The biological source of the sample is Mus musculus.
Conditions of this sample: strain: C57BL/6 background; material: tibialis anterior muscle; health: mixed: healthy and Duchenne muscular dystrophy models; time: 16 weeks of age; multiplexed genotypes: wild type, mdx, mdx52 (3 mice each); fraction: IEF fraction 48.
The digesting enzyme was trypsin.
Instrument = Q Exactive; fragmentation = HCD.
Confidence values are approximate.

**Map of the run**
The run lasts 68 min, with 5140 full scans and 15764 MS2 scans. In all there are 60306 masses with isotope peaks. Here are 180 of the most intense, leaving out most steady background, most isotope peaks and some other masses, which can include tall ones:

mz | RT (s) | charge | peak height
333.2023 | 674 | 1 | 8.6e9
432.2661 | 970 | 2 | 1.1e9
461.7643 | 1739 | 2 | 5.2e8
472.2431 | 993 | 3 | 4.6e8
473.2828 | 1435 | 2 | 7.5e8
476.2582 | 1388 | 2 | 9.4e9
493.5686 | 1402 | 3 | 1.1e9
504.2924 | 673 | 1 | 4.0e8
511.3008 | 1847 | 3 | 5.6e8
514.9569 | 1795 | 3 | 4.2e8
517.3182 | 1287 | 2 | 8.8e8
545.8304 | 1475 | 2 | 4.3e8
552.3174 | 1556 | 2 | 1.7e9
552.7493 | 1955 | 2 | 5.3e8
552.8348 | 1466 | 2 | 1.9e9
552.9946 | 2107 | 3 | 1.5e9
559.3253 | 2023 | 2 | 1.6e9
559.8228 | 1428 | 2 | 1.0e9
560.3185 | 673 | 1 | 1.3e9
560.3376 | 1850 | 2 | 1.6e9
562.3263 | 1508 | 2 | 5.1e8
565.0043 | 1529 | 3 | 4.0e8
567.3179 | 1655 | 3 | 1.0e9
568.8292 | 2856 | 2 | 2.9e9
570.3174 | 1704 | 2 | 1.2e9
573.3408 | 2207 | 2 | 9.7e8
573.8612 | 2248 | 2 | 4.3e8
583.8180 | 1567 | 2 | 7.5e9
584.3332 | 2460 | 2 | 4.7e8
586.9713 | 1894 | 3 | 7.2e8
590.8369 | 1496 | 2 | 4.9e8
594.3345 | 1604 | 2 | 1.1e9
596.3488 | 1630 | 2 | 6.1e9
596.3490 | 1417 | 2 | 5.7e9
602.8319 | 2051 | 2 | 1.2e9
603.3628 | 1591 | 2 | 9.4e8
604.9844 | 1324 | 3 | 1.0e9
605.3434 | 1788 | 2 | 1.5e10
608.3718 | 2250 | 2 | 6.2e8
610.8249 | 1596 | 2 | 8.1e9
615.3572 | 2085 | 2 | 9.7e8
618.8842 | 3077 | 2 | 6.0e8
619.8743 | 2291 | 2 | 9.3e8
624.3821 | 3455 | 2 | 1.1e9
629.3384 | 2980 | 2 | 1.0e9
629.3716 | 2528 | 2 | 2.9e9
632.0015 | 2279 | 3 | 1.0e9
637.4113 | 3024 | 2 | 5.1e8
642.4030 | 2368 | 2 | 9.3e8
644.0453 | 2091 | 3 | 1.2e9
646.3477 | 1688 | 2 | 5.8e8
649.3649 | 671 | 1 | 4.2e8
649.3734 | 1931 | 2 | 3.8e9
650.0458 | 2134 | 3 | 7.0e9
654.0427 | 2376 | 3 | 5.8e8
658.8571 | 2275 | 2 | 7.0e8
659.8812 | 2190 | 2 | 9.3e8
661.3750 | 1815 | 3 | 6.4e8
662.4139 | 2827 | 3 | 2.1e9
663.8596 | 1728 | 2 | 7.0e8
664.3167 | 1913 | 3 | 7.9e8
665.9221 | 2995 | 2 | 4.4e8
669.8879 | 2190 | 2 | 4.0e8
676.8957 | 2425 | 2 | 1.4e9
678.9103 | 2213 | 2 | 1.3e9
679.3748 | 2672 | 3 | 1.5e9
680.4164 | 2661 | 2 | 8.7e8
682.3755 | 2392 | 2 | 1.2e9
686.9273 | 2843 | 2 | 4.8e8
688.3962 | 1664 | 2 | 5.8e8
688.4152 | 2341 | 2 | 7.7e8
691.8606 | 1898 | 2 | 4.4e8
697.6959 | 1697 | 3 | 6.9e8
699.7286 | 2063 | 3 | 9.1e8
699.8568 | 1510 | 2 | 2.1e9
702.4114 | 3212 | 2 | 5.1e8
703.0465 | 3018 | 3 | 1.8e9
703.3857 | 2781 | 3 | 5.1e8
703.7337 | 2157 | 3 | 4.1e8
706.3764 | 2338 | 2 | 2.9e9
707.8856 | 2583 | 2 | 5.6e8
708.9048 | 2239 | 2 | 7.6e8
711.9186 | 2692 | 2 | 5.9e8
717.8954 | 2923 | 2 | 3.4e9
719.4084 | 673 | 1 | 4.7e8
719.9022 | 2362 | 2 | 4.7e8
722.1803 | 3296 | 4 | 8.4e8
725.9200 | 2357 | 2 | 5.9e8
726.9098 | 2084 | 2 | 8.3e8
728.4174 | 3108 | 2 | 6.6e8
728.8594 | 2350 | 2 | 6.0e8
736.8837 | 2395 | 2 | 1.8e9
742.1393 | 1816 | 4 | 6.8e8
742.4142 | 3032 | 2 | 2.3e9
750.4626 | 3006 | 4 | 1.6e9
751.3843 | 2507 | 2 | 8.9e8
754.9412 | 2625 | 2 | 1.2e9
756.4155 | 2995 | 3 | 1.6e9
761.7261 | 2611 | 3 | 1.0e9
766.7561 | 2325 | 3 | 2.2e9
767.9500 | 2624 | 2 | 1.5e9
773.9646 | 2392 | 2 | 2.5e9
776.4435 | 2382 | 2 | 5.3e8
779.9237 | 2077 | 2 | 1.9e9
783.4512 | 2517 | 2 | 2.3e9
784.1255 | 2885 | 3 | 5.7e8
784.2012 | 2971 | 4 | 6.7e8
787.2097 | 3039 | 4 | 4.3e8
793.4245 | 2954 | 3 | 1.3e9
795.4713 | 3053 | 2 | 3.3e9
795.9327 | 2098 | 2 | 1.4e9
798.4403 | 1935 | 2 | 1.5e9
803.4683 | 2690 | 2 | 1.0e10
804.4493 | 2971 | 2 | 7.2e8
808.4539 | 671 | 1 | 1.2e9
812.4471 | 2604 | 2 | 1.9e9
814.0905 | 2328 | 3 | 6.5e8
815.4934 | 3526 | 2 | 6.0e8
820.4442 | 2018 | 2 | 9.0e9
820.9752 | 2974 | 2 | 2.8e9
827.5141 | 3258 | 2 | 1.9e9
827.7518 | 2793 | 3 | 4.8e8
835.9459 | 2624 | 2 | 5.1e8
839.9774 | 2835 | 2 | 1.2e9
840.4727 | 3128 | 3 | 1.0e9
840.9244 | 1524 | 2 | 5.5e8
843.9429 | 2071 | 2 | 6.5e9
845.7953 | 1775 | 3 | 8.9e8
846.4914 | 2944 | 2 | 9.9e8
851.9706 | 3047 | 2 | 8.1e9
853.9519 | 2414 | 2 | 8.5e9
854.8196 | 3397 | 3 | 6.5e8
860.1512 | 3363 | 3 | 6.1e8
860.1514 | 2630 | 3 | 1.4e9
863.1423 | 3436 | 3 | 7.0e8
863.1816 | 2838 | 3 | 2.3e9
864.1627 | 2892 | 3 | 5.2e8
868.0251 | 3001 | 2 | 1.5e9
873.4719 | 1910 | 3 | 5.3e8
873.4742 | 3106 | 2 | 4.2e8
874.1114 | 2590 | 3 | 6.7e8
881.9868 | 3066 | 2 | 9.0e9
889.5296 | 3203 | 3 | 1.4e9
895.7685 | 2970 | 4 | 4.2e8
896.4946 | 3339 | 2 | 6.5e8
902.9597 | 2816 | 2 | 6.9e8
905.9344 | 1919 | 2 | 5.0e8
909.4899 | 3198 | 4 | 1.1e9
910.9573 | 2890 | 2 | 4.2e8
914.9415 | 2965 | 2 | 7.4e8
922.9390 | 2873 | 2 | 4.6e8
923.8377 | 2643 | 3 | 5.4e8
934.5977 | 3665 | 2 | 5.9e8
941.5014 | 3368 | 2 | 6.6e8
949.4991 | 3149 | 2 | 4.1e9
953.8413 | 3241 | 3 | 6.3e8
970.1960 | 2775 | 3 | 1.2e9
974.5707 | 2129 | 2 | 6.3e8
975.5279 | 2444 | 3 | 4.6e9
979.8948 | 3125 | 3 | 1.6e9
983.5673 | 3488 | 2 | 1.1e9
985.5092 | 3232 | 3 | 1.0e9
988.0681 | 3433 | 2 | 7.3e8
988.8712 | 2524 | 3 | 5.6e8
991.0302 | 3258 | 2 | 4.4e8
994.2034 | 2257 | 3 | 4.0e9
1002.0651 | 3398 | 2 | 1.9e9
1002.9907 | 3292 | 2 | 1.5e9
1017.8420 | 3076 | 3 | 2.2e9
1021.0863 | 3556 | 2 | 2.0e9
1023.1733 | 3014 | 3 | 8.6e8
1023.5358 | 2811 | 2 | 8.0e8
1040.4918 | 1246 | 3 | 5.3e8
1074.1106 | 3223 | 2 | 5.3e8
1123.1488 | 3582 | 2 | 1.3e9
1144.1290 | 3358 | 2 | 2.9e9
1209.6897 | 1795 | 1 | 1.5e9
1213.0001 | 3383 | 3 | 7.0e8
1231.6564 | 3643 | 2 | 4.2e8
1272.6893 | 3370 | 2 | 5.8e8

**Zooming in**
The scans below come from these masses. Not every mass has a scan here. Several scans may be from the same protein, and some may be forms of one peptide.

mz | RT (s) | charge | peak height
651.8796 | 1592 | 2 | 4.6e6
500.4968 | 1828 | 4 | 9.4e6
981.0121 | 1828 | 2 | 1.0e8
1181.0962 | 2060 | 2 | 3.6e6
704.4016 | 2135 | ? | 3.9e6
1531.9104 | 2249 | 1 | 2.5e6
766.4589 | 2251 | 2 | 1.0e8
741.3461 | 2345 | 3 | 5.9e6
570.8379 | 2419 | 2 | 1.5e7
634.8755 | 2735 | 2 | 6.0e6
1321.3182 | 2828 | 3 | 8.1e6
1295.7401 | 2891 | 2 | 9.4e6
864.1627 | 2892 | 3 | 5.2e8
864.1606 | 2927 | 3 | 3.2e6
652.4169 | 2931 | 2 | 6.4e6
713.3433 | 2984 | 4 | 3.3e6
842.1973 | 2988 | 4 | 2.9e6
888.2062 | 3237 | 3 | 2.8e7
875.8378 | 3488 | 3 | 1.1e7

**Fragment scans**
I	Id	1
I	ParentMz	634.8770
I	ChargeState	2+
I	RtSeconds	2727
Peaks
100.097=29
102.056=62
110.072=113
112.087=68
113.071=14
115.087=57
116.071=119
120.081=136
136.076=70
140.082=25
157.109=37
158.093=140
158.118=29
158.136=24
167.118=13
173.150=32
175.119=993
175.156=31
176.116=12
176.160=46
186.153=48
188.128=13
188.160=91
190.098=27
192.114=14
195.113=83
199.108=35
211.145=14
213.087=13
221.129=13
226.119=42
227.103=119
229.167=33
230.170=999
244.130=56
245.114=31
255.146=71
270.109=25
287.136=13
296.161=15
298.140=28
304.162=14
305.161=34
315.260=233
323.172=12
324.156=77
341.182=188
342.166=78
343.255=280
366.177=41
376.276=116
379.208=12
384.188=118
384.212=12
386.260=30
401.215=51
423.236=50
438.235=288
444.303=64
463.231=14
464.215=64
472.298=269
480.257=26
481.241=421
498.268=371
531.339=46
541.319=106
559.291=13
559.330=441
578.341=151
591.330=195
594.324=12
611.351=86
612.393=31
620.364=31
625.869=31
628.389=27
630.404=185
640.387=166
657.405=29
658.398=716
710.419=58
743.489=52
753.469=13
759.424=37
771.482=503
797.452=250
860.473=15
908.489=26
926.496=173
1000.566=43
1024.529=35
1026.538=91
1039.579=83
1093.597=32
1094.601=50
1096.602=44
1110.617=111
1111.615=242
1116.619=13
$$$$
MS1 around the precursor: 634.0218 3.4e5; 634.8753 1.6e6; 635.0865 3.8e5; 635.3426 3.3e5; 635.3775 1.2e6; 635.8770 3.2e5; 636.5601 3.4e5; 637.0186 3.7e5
Assignment: (tmt)-LESVLPPER (99%)
From: Mitochondrial inner membrane protease subunit 2 (Immp2l, Q8BPT6)
Matched peaks:
175.119	y1
304.162	y2
401.215	y3
498.268	y4
611.351	y5
710.419	y6
797.452	y7
926.496	y8
343.255	b1
472.298	b2
559.330	b3
658.398	b4
771.482	b5
157.109	y1-H2O
158.093	y1-NH3
287.136	y2-NH3
384.188	y3-NH3
480.257	y4-H2O
481.241	y4-NH3
594.324	y5-NH3
908.489	y8-H2O
541.319	b3-H2O
640.387	b4-H2O
753.469	b5-H2O
315.260	a1
444.303	a2
531.339	a3
630.404	a4
743.489	a5
625.869	precursor-H2O++
167.118	int(PP-CO)
195.113	int(PP)
199.108	int(PE-CO)
211.145	int(LP)
227.103	int(PE)
324.156	int(PPE)
102.056	E immonium
112.087	R-NH3 immonium
230.170	tag ion

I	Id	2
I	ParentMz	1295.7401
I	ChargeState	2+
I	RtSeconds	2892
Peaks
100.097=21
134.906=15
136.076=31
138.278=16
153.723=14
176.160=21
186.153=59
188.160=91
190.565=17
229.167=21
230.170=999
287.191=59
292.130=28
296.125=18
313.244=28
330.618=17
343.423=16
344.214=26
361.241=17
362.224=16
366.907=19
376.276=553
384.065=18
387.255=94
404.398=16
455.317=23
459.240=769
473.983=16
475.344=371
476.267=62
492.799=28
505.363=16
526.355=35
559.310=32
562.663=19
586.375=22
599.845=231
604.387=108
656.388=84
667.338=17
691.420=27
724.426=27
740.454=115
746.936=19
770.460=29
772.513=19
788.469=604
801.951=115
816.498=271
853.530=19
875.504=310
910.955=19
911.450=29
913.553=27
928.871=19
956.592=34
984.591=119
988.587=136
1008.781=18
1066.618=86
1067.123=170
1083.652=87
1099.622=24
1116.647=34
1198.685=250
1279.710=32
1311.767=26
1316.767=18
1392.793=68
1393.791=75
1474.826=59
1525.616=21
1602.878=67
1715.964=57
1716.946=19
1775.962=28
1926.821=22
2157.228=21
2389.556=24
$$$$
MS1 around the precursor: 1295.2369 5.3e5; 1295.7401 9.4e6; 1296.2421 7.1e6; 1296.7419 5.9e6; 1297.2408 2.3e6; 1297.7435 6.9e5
Assignment: (tmt)-GGDK(tmt)PAVDLYQLSPSEVK(tmt) (99%)
From: Phosphorylase b kinase regulatory subunit beta (Phkb, Q7TSH2)
Matched peaks:
376.276	y1
475.344	y2
604.387	y3
691.420	y4
788.469	y5
875.504	y6
988.587	y7
1116.647	y8
1279.710	y9
1392.793	y10
1066.618	y15++
287.191	b1
344.214	b2
459.240	b3
816.498	b4
913.553	b5
984.591	b6
1083.652	b7
1198.685	b8
1311.767	b9
656.388	b9++
1474.826	b10
1602.878	b11
801.951	b11++
1715.964	b12
586.375	y3-H2O
770.460	y5-H2O
1099.622	y8-NH3
956.592	a6
292.130	int(YQ)
455.317	int(K(tmt)P)
526.355	int(K(tmt)PA)
136.076	Y immonium
230.170	tag ion
1067.123	y15++ isotope
1393.791	y10 isotope

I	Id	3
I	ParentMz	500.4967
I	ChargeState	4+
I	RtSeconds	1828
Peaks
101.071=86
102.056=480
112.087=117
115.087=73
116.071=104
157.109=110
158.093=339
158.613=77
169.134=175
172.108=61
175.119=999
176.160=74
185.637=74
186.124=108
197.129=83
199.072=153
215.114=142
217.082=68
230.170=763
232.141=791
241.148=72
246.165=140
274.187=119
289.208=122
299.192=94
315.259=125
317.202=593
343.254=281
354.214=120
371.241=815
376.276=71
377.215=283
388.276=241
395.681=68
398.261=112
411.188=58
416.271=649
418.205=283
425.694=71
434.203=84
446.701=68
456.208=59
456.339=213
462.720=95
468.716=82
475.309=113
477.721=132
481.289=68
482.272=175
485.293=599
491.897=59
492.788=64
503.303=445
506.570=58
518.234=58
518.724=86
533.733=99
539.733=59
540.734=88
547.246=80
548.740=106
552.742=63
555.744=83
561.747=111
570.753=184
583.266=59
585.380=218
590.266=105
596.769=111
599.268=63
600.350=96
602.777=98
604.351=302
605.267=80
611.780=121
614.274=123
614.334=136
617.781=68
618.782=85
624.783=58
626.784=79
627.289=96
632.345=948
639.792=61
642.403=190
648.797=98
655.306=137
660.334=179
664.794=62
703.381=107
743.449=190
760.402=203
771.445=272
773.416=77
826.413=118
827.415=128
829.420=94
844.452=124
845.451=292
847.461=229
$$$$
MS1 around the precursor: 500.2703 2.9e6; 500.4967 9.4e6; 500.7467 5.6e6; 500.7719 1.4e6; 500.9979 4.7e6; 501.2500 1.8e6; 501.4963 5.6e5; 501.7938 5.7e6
Assignment: unidentified

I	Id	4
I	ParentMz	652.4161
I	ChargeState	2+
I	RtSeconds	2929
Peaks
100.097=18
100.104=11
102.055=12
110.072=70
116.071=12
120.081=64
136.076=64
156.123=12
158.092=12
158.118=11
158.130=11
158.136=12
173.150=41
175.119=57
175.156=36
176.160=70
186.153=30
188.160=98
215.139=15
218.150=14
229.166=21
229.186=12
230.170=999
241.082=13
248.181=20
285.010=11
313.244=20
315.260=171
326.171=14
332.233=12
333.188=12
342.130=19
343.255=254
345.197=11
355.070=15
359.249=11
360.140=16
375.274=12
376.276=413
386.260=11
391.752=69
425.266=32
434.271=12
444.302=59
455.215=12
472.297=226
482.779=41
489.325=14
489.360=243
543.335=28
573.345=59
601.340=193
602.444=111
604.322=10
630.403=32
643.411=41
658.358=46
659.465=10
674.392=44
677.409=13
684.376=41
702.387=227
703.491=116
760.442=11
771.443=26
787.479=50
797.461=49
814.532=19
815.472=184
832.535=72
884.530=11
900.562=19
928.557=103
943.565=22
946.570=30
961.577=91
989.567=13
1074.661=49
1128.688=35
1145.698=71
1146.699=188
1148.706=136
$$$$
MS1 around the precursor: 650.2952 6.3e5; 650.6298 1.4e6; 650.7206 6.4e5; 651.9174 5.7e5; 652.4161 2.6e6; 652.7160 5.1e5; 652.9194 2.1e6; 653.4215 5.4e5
Assignment: (tmt)-LEETLLK(tmt) (99%)
From: Interferon gamma inducible protein 47 (Ifi47, Q99M59)
Matched peaks:
376.276	y1
489.360	y2
602.444	y3
703.491	y4
832.535	y5
961.577	y6
343.255	b1
472.297	b2
601.340	b3
702.387	b4
815.472	b5
928.557	b6
359.249	y1-NH3
943.565	y6-H2O
684.376	b4-H2O
797.461	b5-H2O
315.260	a1
444.302	a2
573.345	a3
674.392	a4
787.479	a5
900.562	a6
643.411	precursor-H2O++
215.139	int(TL)
342.130	int(EET-H2O)
360.140	int(EET)
102.055	E immonium
230.170	tag ion

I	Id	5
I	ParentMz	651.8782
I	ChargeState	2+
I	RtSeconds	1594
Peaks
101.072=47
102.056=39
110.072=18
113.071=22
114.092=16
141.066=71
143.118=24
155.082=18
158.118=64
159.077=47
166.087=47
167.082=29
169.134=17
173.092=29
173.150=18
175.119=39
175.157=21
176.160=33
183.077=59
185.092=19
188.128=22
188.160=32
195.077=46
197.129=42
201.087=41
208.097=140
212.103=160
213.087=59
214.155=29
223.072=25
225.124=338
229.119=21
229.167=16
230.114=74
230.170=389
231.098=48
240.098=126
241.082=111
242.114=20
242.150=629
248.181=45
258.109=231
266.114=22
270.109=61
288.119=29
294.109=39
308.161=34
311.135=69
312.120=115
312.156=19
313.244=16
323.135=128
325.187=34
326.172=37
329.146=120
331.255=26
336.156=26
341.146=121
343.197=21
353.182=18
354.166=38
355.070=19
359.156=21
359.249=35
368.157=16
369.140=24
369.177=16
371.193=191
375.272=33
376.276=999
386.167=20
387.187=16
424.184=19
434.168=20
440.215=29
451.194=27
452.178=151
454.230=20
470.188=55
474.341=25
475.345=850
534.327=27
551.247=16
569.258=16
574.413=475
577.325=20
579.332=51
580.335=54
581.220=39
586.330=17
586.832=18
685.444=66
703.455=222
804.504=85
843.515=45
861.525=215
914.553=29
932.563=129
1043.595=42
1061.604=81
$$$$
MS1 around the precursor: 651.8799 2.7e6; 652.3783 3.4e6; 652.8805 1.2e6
Assignment: IQEAGTEVVK(tmt) (99%)
From: Malate dehydrogenase, mitochondrial (Mdh2, P08249)
Matched peaks:
376.276	y1
475.345	y2
574.413	y3
703.455	y4
804.504	y5
861.525	y6
932.563	y7
1061.604	y8
242.150	b2
371.193	b3
359.249	y1-NH3
685.444	y4-H2O
843.515	y6-H2O
914.553	y7-H2O
1043.595	y8-H2O
586.330	y9-H2O++
225.124	b2-NH3
353.182	b3-H2O
354.166	b3-NH3
214.155	a2
343.197	a3
141.066	int(GT-H2O)
159.077	int(GT)
173.092	int(EA-CO)
183.077	int(EA-H2O)
201.087	int(EA)
212.103	int(AGT-H2O)
213.087	int(TE-H2O)
229.119	int(EV)
230.114	int(AGT)
231.098	int(TE)
240.098	int(QE-H2O)
258.109	int(QE)
270.109	int(GTE-H2O)
288.119	int(GTE)
311.135	int(QEA-H2O)
329.146	int(QEA)
359.156	int(EAGT)
386.167	int(QEAG)
387.187	int(GTEV)
101.072	Q immonium
102.056	E immonium
230.170	tag ion
586.832	y9-H2O++ isotope

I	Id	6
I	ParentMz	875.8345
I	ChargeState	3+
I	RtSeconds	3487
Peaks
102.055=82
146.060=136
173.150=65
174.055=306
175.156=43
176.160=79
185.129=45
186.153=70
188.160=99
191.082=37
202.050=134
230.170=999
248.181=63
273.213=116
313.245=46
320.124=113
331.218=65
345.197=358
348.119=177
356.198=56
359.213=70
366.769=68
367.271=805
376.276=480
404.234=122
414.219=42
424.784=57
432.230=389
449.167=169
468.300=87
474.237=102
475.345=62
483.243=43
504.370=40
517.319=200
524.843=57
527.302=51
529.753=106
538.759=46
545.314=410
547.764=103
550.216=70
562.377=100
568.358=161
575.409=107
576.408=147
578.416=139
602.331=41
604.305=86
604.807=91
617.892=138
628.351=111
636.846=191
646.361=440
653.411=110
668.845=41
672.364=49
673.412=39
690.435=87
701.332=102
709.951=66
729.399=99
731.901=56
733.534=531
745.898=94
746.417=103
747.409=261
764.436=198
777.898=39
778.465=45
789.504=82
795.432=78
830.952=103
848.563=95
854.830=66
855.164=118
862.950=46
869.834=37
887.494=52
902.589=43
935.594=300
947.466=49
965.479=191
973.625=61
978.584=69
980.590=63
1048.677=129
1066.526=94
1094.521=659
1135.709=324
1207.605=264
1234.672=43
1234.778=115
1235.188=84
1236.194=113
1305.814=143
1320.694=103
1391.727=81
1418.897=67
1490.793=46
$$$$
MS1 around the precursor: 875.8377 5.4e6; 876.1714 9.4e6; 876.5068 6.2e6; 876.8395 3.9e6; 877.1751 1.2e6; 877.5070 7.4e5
Assignment: (tmt)-DSITTW(diox)EILAVSLSDK(tmt)K(tmt) (90%)
From: Complement C3 (C3, P01027)
Matched peaks:
376.276	y1
733.534	y2
367.271	y2++
848.563	y3
424.784	y3++
935.594	y4
468.300	y4++
1048.677	y5
524.843	y5++
1135.709	y6
568.358	y6++
1234.778	y7
617.892	y7++
1305.814	y8
653.411	y8++
1418.897	y9
709.951	y9++
345.197	b1
432.230	b2
545.314	b3
646.361	b4
747.409	b5
965.479	b6
1094.521	b7
1207.605	b8
1320.694	b9
1391.727	b10
1490.793	b11
414.219	b2-H2O
527.302	b3-H2O
628.351	b4-H2O
729.399	b5-H2O
947.466	b6-H2O
404.234	a2
517.319	a3
1066.526	a7
869.834	precursor-H2O+++
185.129	int(LA)
320.124	int(TW(diox))
348.119	int(W(diox)E)
449.167	int(TW(diox)E)
550.216	int(TTW(diox)E)
673.412	int(LSDK(tmt))
102.055	E immonium
230.170	tag ion

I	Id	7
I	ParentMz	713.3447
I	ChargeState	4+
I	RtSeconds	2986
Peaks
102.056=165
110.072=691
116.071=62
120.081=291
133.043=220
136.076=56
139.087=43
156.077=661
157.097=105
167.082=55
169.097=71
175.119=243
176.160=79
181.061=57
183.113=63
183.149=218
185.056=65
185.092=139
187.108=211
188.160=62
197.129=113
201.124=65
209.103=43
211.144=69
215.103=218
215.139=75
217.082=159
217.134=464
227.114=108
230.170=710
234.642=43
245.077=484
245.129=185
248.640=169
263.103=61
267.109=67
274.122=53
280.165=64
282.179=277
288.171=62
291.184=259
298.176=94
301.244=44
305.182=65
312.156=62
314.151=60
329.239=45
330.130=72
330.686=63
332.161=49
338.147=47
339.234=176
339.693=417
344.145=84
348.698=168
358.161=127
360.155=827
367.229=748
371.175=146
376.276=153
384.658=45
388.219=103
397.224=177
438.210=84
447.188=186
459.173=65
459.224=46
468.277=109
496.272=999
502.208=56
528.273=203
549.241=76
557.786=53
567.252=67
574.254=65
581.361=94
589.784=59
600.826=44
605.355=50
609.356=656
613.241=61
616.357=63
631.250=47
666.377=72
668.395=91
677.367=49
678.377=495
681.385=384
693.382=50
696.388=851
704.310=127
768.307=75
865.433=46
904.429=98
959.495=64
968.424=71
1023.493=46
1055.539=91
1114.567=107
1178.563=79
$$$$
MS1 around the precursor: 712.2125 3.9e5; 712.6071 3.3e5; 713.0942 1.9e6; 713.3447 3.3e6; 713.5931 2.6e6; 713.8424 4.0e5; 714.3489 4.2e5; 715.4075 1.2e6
Assignment: not identified

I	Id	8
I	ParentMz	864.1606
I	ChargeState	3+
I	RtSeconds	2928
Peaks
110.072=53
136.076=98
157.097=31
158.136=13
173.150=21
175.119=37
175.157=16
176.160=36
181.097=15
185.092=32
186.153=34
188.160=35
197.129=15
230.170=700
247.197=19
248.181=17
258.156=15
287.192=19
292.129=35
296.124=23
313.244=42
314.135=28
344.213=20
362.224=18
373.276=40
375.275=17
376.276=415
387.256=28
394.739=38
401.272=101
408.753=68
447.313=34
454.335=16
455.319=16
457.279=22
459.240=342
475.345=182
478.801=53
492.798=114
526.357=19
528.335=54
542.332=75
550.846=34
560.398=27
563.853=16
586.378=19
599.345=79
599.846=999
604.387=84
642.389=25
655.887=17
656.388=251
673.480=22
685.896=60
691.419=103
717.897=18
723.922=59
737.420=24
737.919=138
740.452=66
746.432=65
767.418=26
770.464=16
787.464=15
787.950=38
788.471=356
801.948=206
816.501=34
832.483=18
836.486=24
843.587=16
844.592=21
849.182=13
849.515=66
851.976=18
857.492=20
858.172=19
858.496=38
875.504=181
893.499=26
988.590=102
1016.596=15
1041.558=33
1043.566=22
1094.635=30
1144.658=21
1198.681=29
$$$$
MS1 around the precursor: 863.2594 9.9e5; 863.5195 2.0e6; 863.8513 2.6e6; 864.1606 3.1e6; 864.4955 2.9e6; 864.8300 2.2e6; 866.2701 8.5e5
The same neutral mass as scan 2, at another charge. The peaks in common include that scan's b11++, y1, y2, y3, y4, y5, y6 and y7.
Assignment: (tmt)-GGDK(tmt)PAVDLYQLSPSEVK(tmt) (99%)
From: Phosphorylase b kinase regulatory subunit beta (Phkb, Q7TSH2)
Matched peaks:
376.276	y1
475.345	y2
604.387	y3
691.419	y4
788.471	y5
394.739	y5++
875.504	y6
988.590	y7
287.192	b1
344.213	b2
459.240	b3
816.501	b4
408.753	b4++
457.279	b5++
492.798	b6++
542.332	b7++
1198.681	b8
599.846	b8++
656.388	b9++
737.919	b10++
801.948	b11++
858.496	b12++
586.378	y3-H2O
770.464	y5-H2O
857.492	y6-H2O
893.499	b13-NH3++
157.097	int(SP-CO)
185.092	int(SP)
292.129	int(YQ)
296.124	int(PSE-H2O)
314.135	int(PSE)
455.319	int(K(tmt)P)
526.357	int(K(tmt)PA)
136.076	Y immonium
230.170	tag ion

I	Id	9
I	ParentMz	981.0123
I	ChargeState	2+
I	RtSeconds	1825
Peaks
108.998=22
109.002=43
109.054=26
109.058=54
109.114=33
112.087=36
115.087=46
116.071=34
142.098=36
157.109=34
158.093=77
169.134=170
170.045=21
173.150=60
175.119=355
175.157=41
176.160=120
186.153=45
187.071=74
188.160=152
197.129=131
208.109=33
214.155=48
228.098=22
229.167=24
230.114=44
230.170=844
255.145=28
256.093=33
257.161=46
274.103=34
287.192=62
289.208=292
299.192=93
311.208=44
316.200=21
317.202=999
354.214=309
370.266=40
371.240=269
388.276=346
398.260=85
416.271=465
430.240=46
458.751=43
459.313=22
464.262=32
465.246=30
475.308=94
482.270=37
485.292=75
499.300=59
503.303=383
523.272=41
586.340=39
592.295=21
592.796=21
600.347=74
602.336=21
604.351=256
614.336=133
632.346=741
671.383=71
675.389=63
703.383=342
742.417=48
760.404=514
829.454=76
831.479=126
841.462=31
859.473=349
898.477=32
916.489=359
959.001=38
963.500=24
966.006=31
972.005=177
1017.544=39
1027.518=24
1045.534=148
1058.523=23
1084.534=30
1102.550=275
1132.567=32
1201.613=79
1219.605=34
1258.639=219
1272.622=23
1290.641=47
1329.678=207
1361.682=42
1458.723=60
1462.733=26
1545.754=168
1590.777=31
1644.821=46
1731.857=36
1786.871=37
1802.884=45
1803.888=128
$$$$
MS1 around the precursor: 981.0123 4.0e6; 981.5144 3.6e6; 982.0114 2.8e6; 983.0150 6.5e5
Assignment: (tmt)-SVSEAGVGESSAATQPVR (99%)
From: Myomesin-3 (Myom3, A2ABU4)
Matched peaks:
175.119	y1
371.240	y3
499.300	y4
600.347	y5
671.383	y6
742.417	y7
829.454	y8
458.751	y9++
523.272	y10++
1102.550	y11
1201.613	y12
1258.639	y13
1329.678	y14
1458.723	y15
1545.754	y16
1644.821	y17
317.202	b1
416.271	b2
503.303	b3
632.346	b4
703.383	b5
760.404	b6
859.473	b7
916.489	b8
1045.534	b9
1132.567	b10
1219.605	b11
1290.641	b12
1361.682	b13
1462.733	b14
1590.777	b15
157.109	y1-H2O
158.093	y1-NH3
257.161	y2-NH3
354.214	y3-NH3
482.270	y4-NH3
1084.534	y11-H2O
592.796	y12-NH3++
398.260	b2-H2O
485.292	b3-H2O
614.336	b4-H2O
841.462	b7-H2O
898.477	b8-H2O
1027.518	b9-H2O
1272.622	b12-H2O
289.208	a1
388.276	a2
475.308	a3
604.351	a4
675.389	a5
831.479	a7
1017.544	a9
972.005	precursor-H2O++
169.134	int(PV-CO)
187.071	int(GE)
197.129	int(PV)
230.114	int(TQ)
256.093	int(GES-H2O)
274.103	int(GES)
112.087	R-NH3 immonium
230.170	tag ion

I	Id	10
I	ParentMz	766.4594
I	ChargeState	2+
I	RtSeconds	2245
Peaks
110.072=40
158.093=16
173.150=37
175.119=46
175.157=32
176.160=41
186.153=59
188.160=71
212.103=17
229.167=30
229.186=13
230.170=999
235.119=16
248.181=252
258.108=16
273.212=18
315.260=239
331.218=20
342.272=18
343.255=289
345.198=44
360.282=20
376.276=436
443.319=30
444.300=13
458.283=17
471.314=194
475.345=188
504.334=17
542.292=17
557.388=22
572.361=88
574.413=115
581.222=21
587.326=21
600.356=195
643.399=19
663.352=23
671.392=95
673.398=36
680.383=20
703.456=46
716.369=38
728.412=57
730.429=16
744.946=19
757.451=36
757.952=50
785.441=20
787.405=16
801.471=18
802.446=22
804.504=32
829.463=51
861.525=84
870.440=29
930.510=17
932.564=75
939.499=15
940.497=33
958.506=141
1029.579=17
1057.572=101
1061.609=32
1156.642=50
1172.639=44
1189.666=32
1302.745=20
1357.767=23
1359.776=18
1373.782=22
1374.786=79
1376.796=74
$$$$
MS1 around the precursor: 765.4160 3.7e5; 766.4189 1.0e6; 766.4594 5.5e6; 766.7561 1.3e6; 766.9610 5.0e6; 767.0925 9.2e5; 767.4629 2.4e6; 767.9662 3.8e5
Relative to scan 5, the neutral mass is about 229.16 Da heavier. The peaks in common include scan 5's y1, y2, y3, y4, y5, y6, y7 and y8. Moved by the same mass: that scan's b2 to 471.314, b3 to 600.356.
Assignment: (tmt)-IQEAGTEVVK(tmt) (99%)
From: Malate dehydrogenase, mitochondrial (Mdh2, P08249)
Matched peaks:
376.276	y1
475.345	y2
574.413	y3
703.456	y4
804.504	y5
861.525	y6
932.564	y7
1061.609	y8
1189.666	y9
343.255	b1
471.314	b2
600.356	b3
671.392	b4
728.412	b5
829.463	b6
958.506	b7
1057.572	b8
1156.642	b9
557.388	y3-NH3
1172.639	y9-NH3
940.497	b7-H2O
315.260	a1
443.319	a2
572.361	a3
643.399	a4
801.471	a6
930.510	a7
1029.579	a8
757.451	precursor-H2O++
757.952	precursor-NH3++
258.108	int(QE)
230.170	tag ion

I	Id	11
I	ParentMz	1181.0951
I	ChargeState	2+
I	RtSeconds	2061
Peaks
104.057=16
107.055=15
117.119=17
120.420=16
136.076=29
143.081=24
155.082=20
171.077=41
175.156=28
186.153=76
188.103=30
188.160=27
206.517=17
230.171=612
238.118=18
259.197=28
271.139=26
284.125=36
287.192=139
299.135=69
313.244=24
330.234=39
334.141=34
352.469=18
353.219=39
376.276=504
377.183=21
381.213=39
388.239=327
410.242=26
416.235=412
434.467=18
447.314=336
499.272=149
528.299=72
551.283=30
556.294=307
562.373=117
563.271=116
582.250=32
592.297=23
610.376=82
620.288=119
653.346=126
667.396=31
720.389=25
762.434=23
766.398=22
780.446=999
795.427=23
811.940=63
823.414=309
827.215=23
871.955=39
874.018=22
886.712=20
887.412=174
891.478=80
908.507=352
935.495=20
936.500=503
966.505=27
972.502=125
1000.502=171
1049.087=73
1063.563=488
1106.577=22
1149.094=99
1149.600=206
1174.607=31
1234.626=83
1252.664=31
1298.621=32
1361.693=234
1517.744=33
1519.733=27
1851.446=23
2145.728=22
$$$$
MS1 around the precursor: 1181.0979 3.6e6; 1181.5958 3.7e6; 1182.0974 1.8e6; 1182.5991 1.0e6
Assignment: (tmt)-GEM(ox)GPP(ox)GIP(ox)GQPGEP(ox)GYAK(tmt) (70%)
From: Collagen, type XXII, alpha 1 (Col22a1, E9Q7P1), if the peptide is right
Matched peaks:
376.276	y1
447.314	y2
610.376	y3
667.396	y4
780.446	y5
966.505	y7
1063.563	y8
1361.693	y11
766.398	y13++
287.192	b1
416.235	b2
563.271	b3
620.288	b4
887.412	b7
1000.502	b8
1298.621	b11
891.478	y6-H2O
499.272	b3-CH4SO
556.294	b4-CH4SO
653.346	b5-CH4SO
823.414	b7-CH4SO
936.500	b8-CH4SO
1234.626	b11-CH4SO
1517.744	b14-CH4SO
259.197	a1
388.239	a2
592.297	a4
972.502	a8
1149.094	precursor-CH4SO++
143.081	int(P(ox)G-CO)
155.082	int(GP)
171.077	int(P(ox)G)
284.125	int(PGE)
299.135	int(P(ox)GQ)
334.141	int(P(ox)GY)
381.213	int(PP(ox)GI)
551.283	int(PP(ox)GIP(ox)G)
582.250	int(P(ox)GQPGE)
136.076	Y immonium
230.171	tag ion
1149.600	precursor-CH4SO++ isotope

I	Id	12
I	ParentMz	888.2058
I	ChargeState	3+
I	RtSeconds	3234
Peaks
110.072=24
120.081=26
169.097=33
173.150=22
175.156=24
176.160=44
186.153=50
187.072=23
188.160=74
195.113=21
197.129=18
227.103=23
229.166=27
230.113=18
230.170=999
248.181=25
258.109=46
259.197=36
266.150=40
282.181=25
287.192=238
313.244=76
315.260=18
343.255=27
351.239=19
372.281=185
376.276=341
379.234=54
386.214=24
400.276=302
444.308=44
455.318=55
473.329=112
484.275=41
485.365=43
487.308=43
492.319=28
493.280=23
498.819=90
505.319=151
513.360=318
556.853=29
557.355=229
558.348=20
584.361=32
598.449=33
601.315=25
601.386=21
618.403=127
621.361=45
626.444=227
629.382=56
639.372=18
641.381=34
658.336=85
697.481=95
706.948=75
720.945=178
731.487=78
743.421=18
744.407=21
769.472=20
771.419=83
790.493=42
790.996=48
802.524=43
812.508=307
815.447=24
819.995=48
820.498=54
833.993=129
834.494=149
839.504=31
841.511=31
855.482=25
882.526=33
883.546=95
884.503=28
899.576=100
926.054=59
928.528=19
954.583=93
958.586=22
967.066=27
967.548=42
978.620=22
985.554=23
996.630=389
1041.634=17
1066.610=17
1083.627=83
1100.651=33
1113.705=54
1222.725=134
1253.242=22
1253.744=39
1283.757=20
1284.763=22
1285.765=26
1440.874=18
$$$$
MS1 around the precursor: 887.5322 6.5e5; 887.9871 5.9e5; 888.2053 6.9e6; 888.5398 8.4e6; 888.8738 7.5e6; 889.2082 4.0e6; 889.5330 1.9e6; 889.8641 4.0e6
Assignment: (tmt)-GILLADAAEK(tmt)PEPPALLEK(tmt) (99%)
From: Cardiac-enriched FHL2-interacting protein (CEFIP, D3Z1D3)
Matched peaks:
376.276	y1
505.319	y2
618.403	y3
731.487	y4
802.524	y5
899.576	y6
996.630	y7
498.819	y7++
1222.725	y9
790.493	y10++
926.054	y13++
287.192	b1
400.276	b2
513.360	b3
626.444	b4
697.481	b5
812.508	b6
883.546	b7
954.583	b8
1083.627	b9
1440.874	b10
720.945	b10++
769.472	b11++
833.993	b12++
882.526	b13++
487.308	y2-H2O
978.620	y7-H2O
259.197	a1
372.281	a2
485.365	a3
598.449	a4
169.097	int(PA)
187.072	int(AD)
195.113	int(PP)
227.103	int(PE)
258.109	int(ADA)
266.150	int(PPA)
282.181	int(PAL)
379.234	int(PPAL)
455.318	int(K(tmt)P)
492.319	int(PPALL)
558.348	int(AEK(tmt))
584.361	int(EK(tmt)P)
621.361	int(PPALLE)
629.382	int(AAEK(tmt))
230.170	tag ion
790.996	y10++ isotope
834.494	b12++ isotope

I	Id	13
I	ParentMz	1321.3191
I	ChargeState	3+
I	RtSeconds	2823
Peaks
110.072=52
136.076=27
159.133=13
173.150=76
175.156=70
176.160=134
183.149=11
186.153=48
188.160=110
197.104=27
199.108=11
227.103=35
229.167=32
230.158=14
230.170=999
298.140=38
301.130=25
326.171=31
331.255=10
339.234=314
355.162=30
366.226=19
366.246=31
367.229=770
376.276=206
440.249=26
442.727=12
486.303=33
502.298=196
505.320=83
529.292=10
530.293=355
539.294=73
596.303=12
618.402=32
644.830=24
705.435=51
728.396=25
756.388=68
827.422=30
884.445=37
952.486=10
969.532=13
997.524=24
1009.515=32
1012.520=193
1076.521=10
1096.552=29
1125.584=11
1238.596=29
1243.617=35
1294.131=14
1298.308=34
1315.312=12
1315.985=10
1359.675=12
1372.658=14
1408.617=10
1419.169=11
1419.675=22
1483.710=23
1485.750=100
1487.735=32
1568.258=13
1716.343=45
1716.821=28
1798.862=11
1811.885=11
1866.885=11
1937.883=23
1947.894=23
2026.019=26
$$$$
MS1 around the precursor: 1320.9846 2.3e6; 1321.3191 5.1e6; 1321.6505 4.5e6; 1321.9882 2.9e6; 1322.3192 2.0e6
Assignment: (tmt)-HYPEAGIQYSSTTTGDGRPLDIEFSGSC(cam)SLEK(tmt) as its M+1 isotope (99%)
From: NADH dehydrogenase [ubiquinone] 1 alpha subcomplex subunit 10, mitochondrial (Ndufa10, Q99LC3)
Matched peaks:
376.276	y1
505.320	y2
618.402	y3
705.435	y4
952.486	y6
1009.515	y7
1096.552	y8
1243.617	y9
1372.658	y10
1485.750	y11
1012.520	y16++
1716.343	y30++
367.229	b1
530.293	b2
756.388	b4
827.422	b5
884.445	b6
442.727	b6++
997.524	b7
1125.584	b8
644.830	b9++
1937.883	b16
1238.596	b21++
1359.675	b23++
339.234	a1
502.298	a2
728.396	a4
969.532	a7
1315.312	precursor-NH3+++
199.108	int(PE-CO)
227.103	int(PE)
298.140	int(PEA)
326.171	int(PLD)
355.162	int(PEAG)
596.303	int(PEAGIQ)
110.072	H immonium
136.076	Y immonium
230.170	tag ion

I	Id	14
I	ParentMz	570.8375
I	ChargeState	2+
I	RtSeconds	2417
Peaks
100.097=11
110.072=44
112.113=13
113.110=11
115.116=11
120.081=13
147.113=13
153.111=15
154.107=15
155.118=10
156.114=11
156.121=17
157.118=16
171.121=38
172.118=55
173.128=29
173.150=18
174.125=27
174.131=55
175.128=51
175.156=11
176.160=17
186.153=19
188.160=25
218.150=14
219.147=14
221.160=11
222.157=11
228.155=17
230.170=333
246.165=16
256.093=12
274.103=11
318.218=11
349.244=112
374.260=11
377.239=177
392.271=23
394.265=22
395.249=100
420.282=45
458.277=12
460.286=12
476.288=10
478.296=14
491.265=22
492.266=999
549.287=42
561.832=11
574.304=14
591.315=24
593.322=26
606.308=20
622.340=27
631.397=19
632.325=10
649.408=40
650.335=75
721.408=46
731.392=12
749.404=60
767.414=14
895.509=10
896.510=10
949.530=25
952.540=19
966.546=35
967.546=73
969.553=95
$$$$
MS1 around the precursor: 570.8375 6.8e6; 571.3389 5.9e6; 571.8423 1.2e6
Assignment: no peptide assigned

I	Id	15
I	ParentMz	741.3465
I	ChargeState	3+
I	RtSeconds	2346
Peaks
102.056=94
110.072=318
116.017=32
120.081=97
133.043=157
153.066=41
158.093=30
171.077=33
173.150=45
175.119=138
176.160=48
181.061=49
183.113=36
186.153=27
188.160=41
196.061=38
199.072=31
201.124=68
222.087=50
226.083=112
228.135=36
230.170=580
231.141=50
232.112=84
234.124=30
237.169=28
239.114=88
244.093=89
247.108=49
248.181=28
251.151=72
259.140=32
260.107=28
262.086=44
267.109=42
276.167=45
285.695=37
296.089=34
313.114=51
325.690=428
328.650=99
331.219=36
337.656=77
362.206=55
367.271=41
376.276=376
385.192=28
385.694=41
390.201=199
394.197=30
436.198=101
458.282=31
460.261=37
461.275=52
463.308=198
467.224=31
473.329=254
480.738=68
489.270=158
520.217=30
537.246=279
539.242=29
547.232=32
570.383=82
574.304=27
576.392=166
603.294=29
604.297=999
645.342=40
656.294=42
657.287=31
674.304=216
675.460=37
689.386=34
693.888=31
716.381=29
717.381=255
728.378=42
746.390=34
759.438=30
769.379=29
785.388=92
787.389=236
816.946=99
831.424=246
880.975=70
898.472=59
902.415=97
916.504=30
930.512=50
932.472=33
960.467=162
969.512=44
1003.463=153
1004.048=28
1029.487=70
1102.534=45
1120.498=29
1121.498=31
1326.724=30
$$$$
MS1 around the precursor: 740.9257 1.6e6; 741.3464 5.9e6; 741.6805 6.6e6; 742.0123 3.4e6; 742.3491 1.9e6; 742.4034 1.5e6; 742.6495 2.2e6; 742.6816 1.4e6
Assignment: (tmt)-C(cam)VDINEC(cam)VTDLHTC(cam)TR (99%)
From: Fibulin-2 (Fbln2, P37889)
Matched peaks:
175.119	y1
276.167	y2
436.198	y3
537.246	y4
674.304	y5
337.656	y5++
787.389	y6
394.197	y6++
902.415	y7
1003.463	y8
1102.534	y9
390.201	b1
489.270	b2
604.297	b3
717.381	b4
831.424	b5
960.467	b6
1120.498	b7
158.093	y1-NH3
259.140	y2-NH3
520.217	y4-NH3
656.294	y5-H2O
328.650	y5-H2O++
769.379	y6-H2O
385.192	y6-H2O++
362.206	a1
461.275	a2
689.386	a4
932.472	a6
183.113	int(VT-H2O)
201.124	int(VT)
226.083	int(NE-H2O)
228.135	int(IN)
232.112	int(C(cam)V-CO)
239.114	int(HT)
244.093	int(NE)
251.151	int(LH)
260.107	int(C(cam)V)
262.086	int(TC(cam))
467.224	int(TDLH)
102.056	E immonium
110.072	H immonium
133.043	C(cam) immonium
230.170	tag ion
1121.498	b7 isotope

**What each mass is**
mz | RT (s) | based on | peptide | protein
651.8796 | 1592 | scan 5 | IQEAGTEVVK(tmt) | Mdh2
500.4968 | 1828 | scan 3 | unlabelled | -
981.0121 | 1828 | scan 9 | (tmt)-SVSEAGVGESSAATQPVR | Myom3
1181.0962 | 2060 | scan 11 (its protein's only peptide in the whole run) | (tmt)-GEM(ox)GPP(ox)GIP(ox)GQPGEP(ox)GYAK(tmt) (uncertain) | Col22a1, if the peptide is right (rests on one peptide)
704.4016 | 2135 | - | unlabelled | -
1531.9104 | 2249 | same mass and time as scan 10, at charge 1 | (tmt)-IQEAGTEVVK(tmt) | Mdh2
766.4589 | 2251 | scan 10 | (tmt)-IQEAGTEVVK(tmt) | Mdh2
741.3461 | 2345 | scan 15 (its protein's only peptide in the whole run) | (tmt)-C(cam)VDINEC(cam)VTDLHTC(cam)TR | Fbln2 (rests on one peptide)
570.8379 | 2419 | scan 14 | unlabelled | -
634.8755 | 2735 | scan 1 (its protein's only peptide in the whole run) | (tmt)-LESVLPPER | Immp2l (rests on one peptide)
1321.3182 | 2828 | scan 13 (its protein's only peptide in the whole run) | (tmt)-HYPEAGIQYSSTTTGDGRPLDIEFSGSC(cam)SLEK(tmt) as its M+1 isotope | Ndufa10 (rests on one peptide)
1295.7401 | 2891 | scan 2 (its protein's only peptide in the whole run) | (tmt)-GGDK(tmt)PAVDLYQLSPSEVK(tmt) | Phkb (rests on one peptide)
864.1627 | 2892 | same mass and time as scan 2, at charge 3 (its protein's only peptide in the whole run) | (tmt)-GGDK(tmt)PAVDLYQLSPSEVK(tmt) | Phkb (rests on one peptide)
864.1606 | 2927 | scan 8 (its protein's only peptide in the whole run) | (tmt)-GGDK(tmt)PAVDLYQLSPSEVK(tmt) | Phkb (rests on one peptide)
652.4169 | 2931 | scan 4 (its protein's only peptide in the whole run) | (tmt)-LEETLLK(tmt) | Ifi47 (rests on one peptide)
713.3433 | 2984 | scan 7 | unlabelled | -
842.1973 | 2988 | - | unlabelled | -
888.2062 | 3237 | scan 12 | (tmt)-GILLADAAEK(tmt)PEPPALLEK(tmt) | CEFIP
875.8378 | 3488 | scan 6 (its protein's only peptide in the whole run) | (tmt)-DSITTW(diox)EILAVSLSDK(tmt)K(tmt) | C3 (rests on one peptide)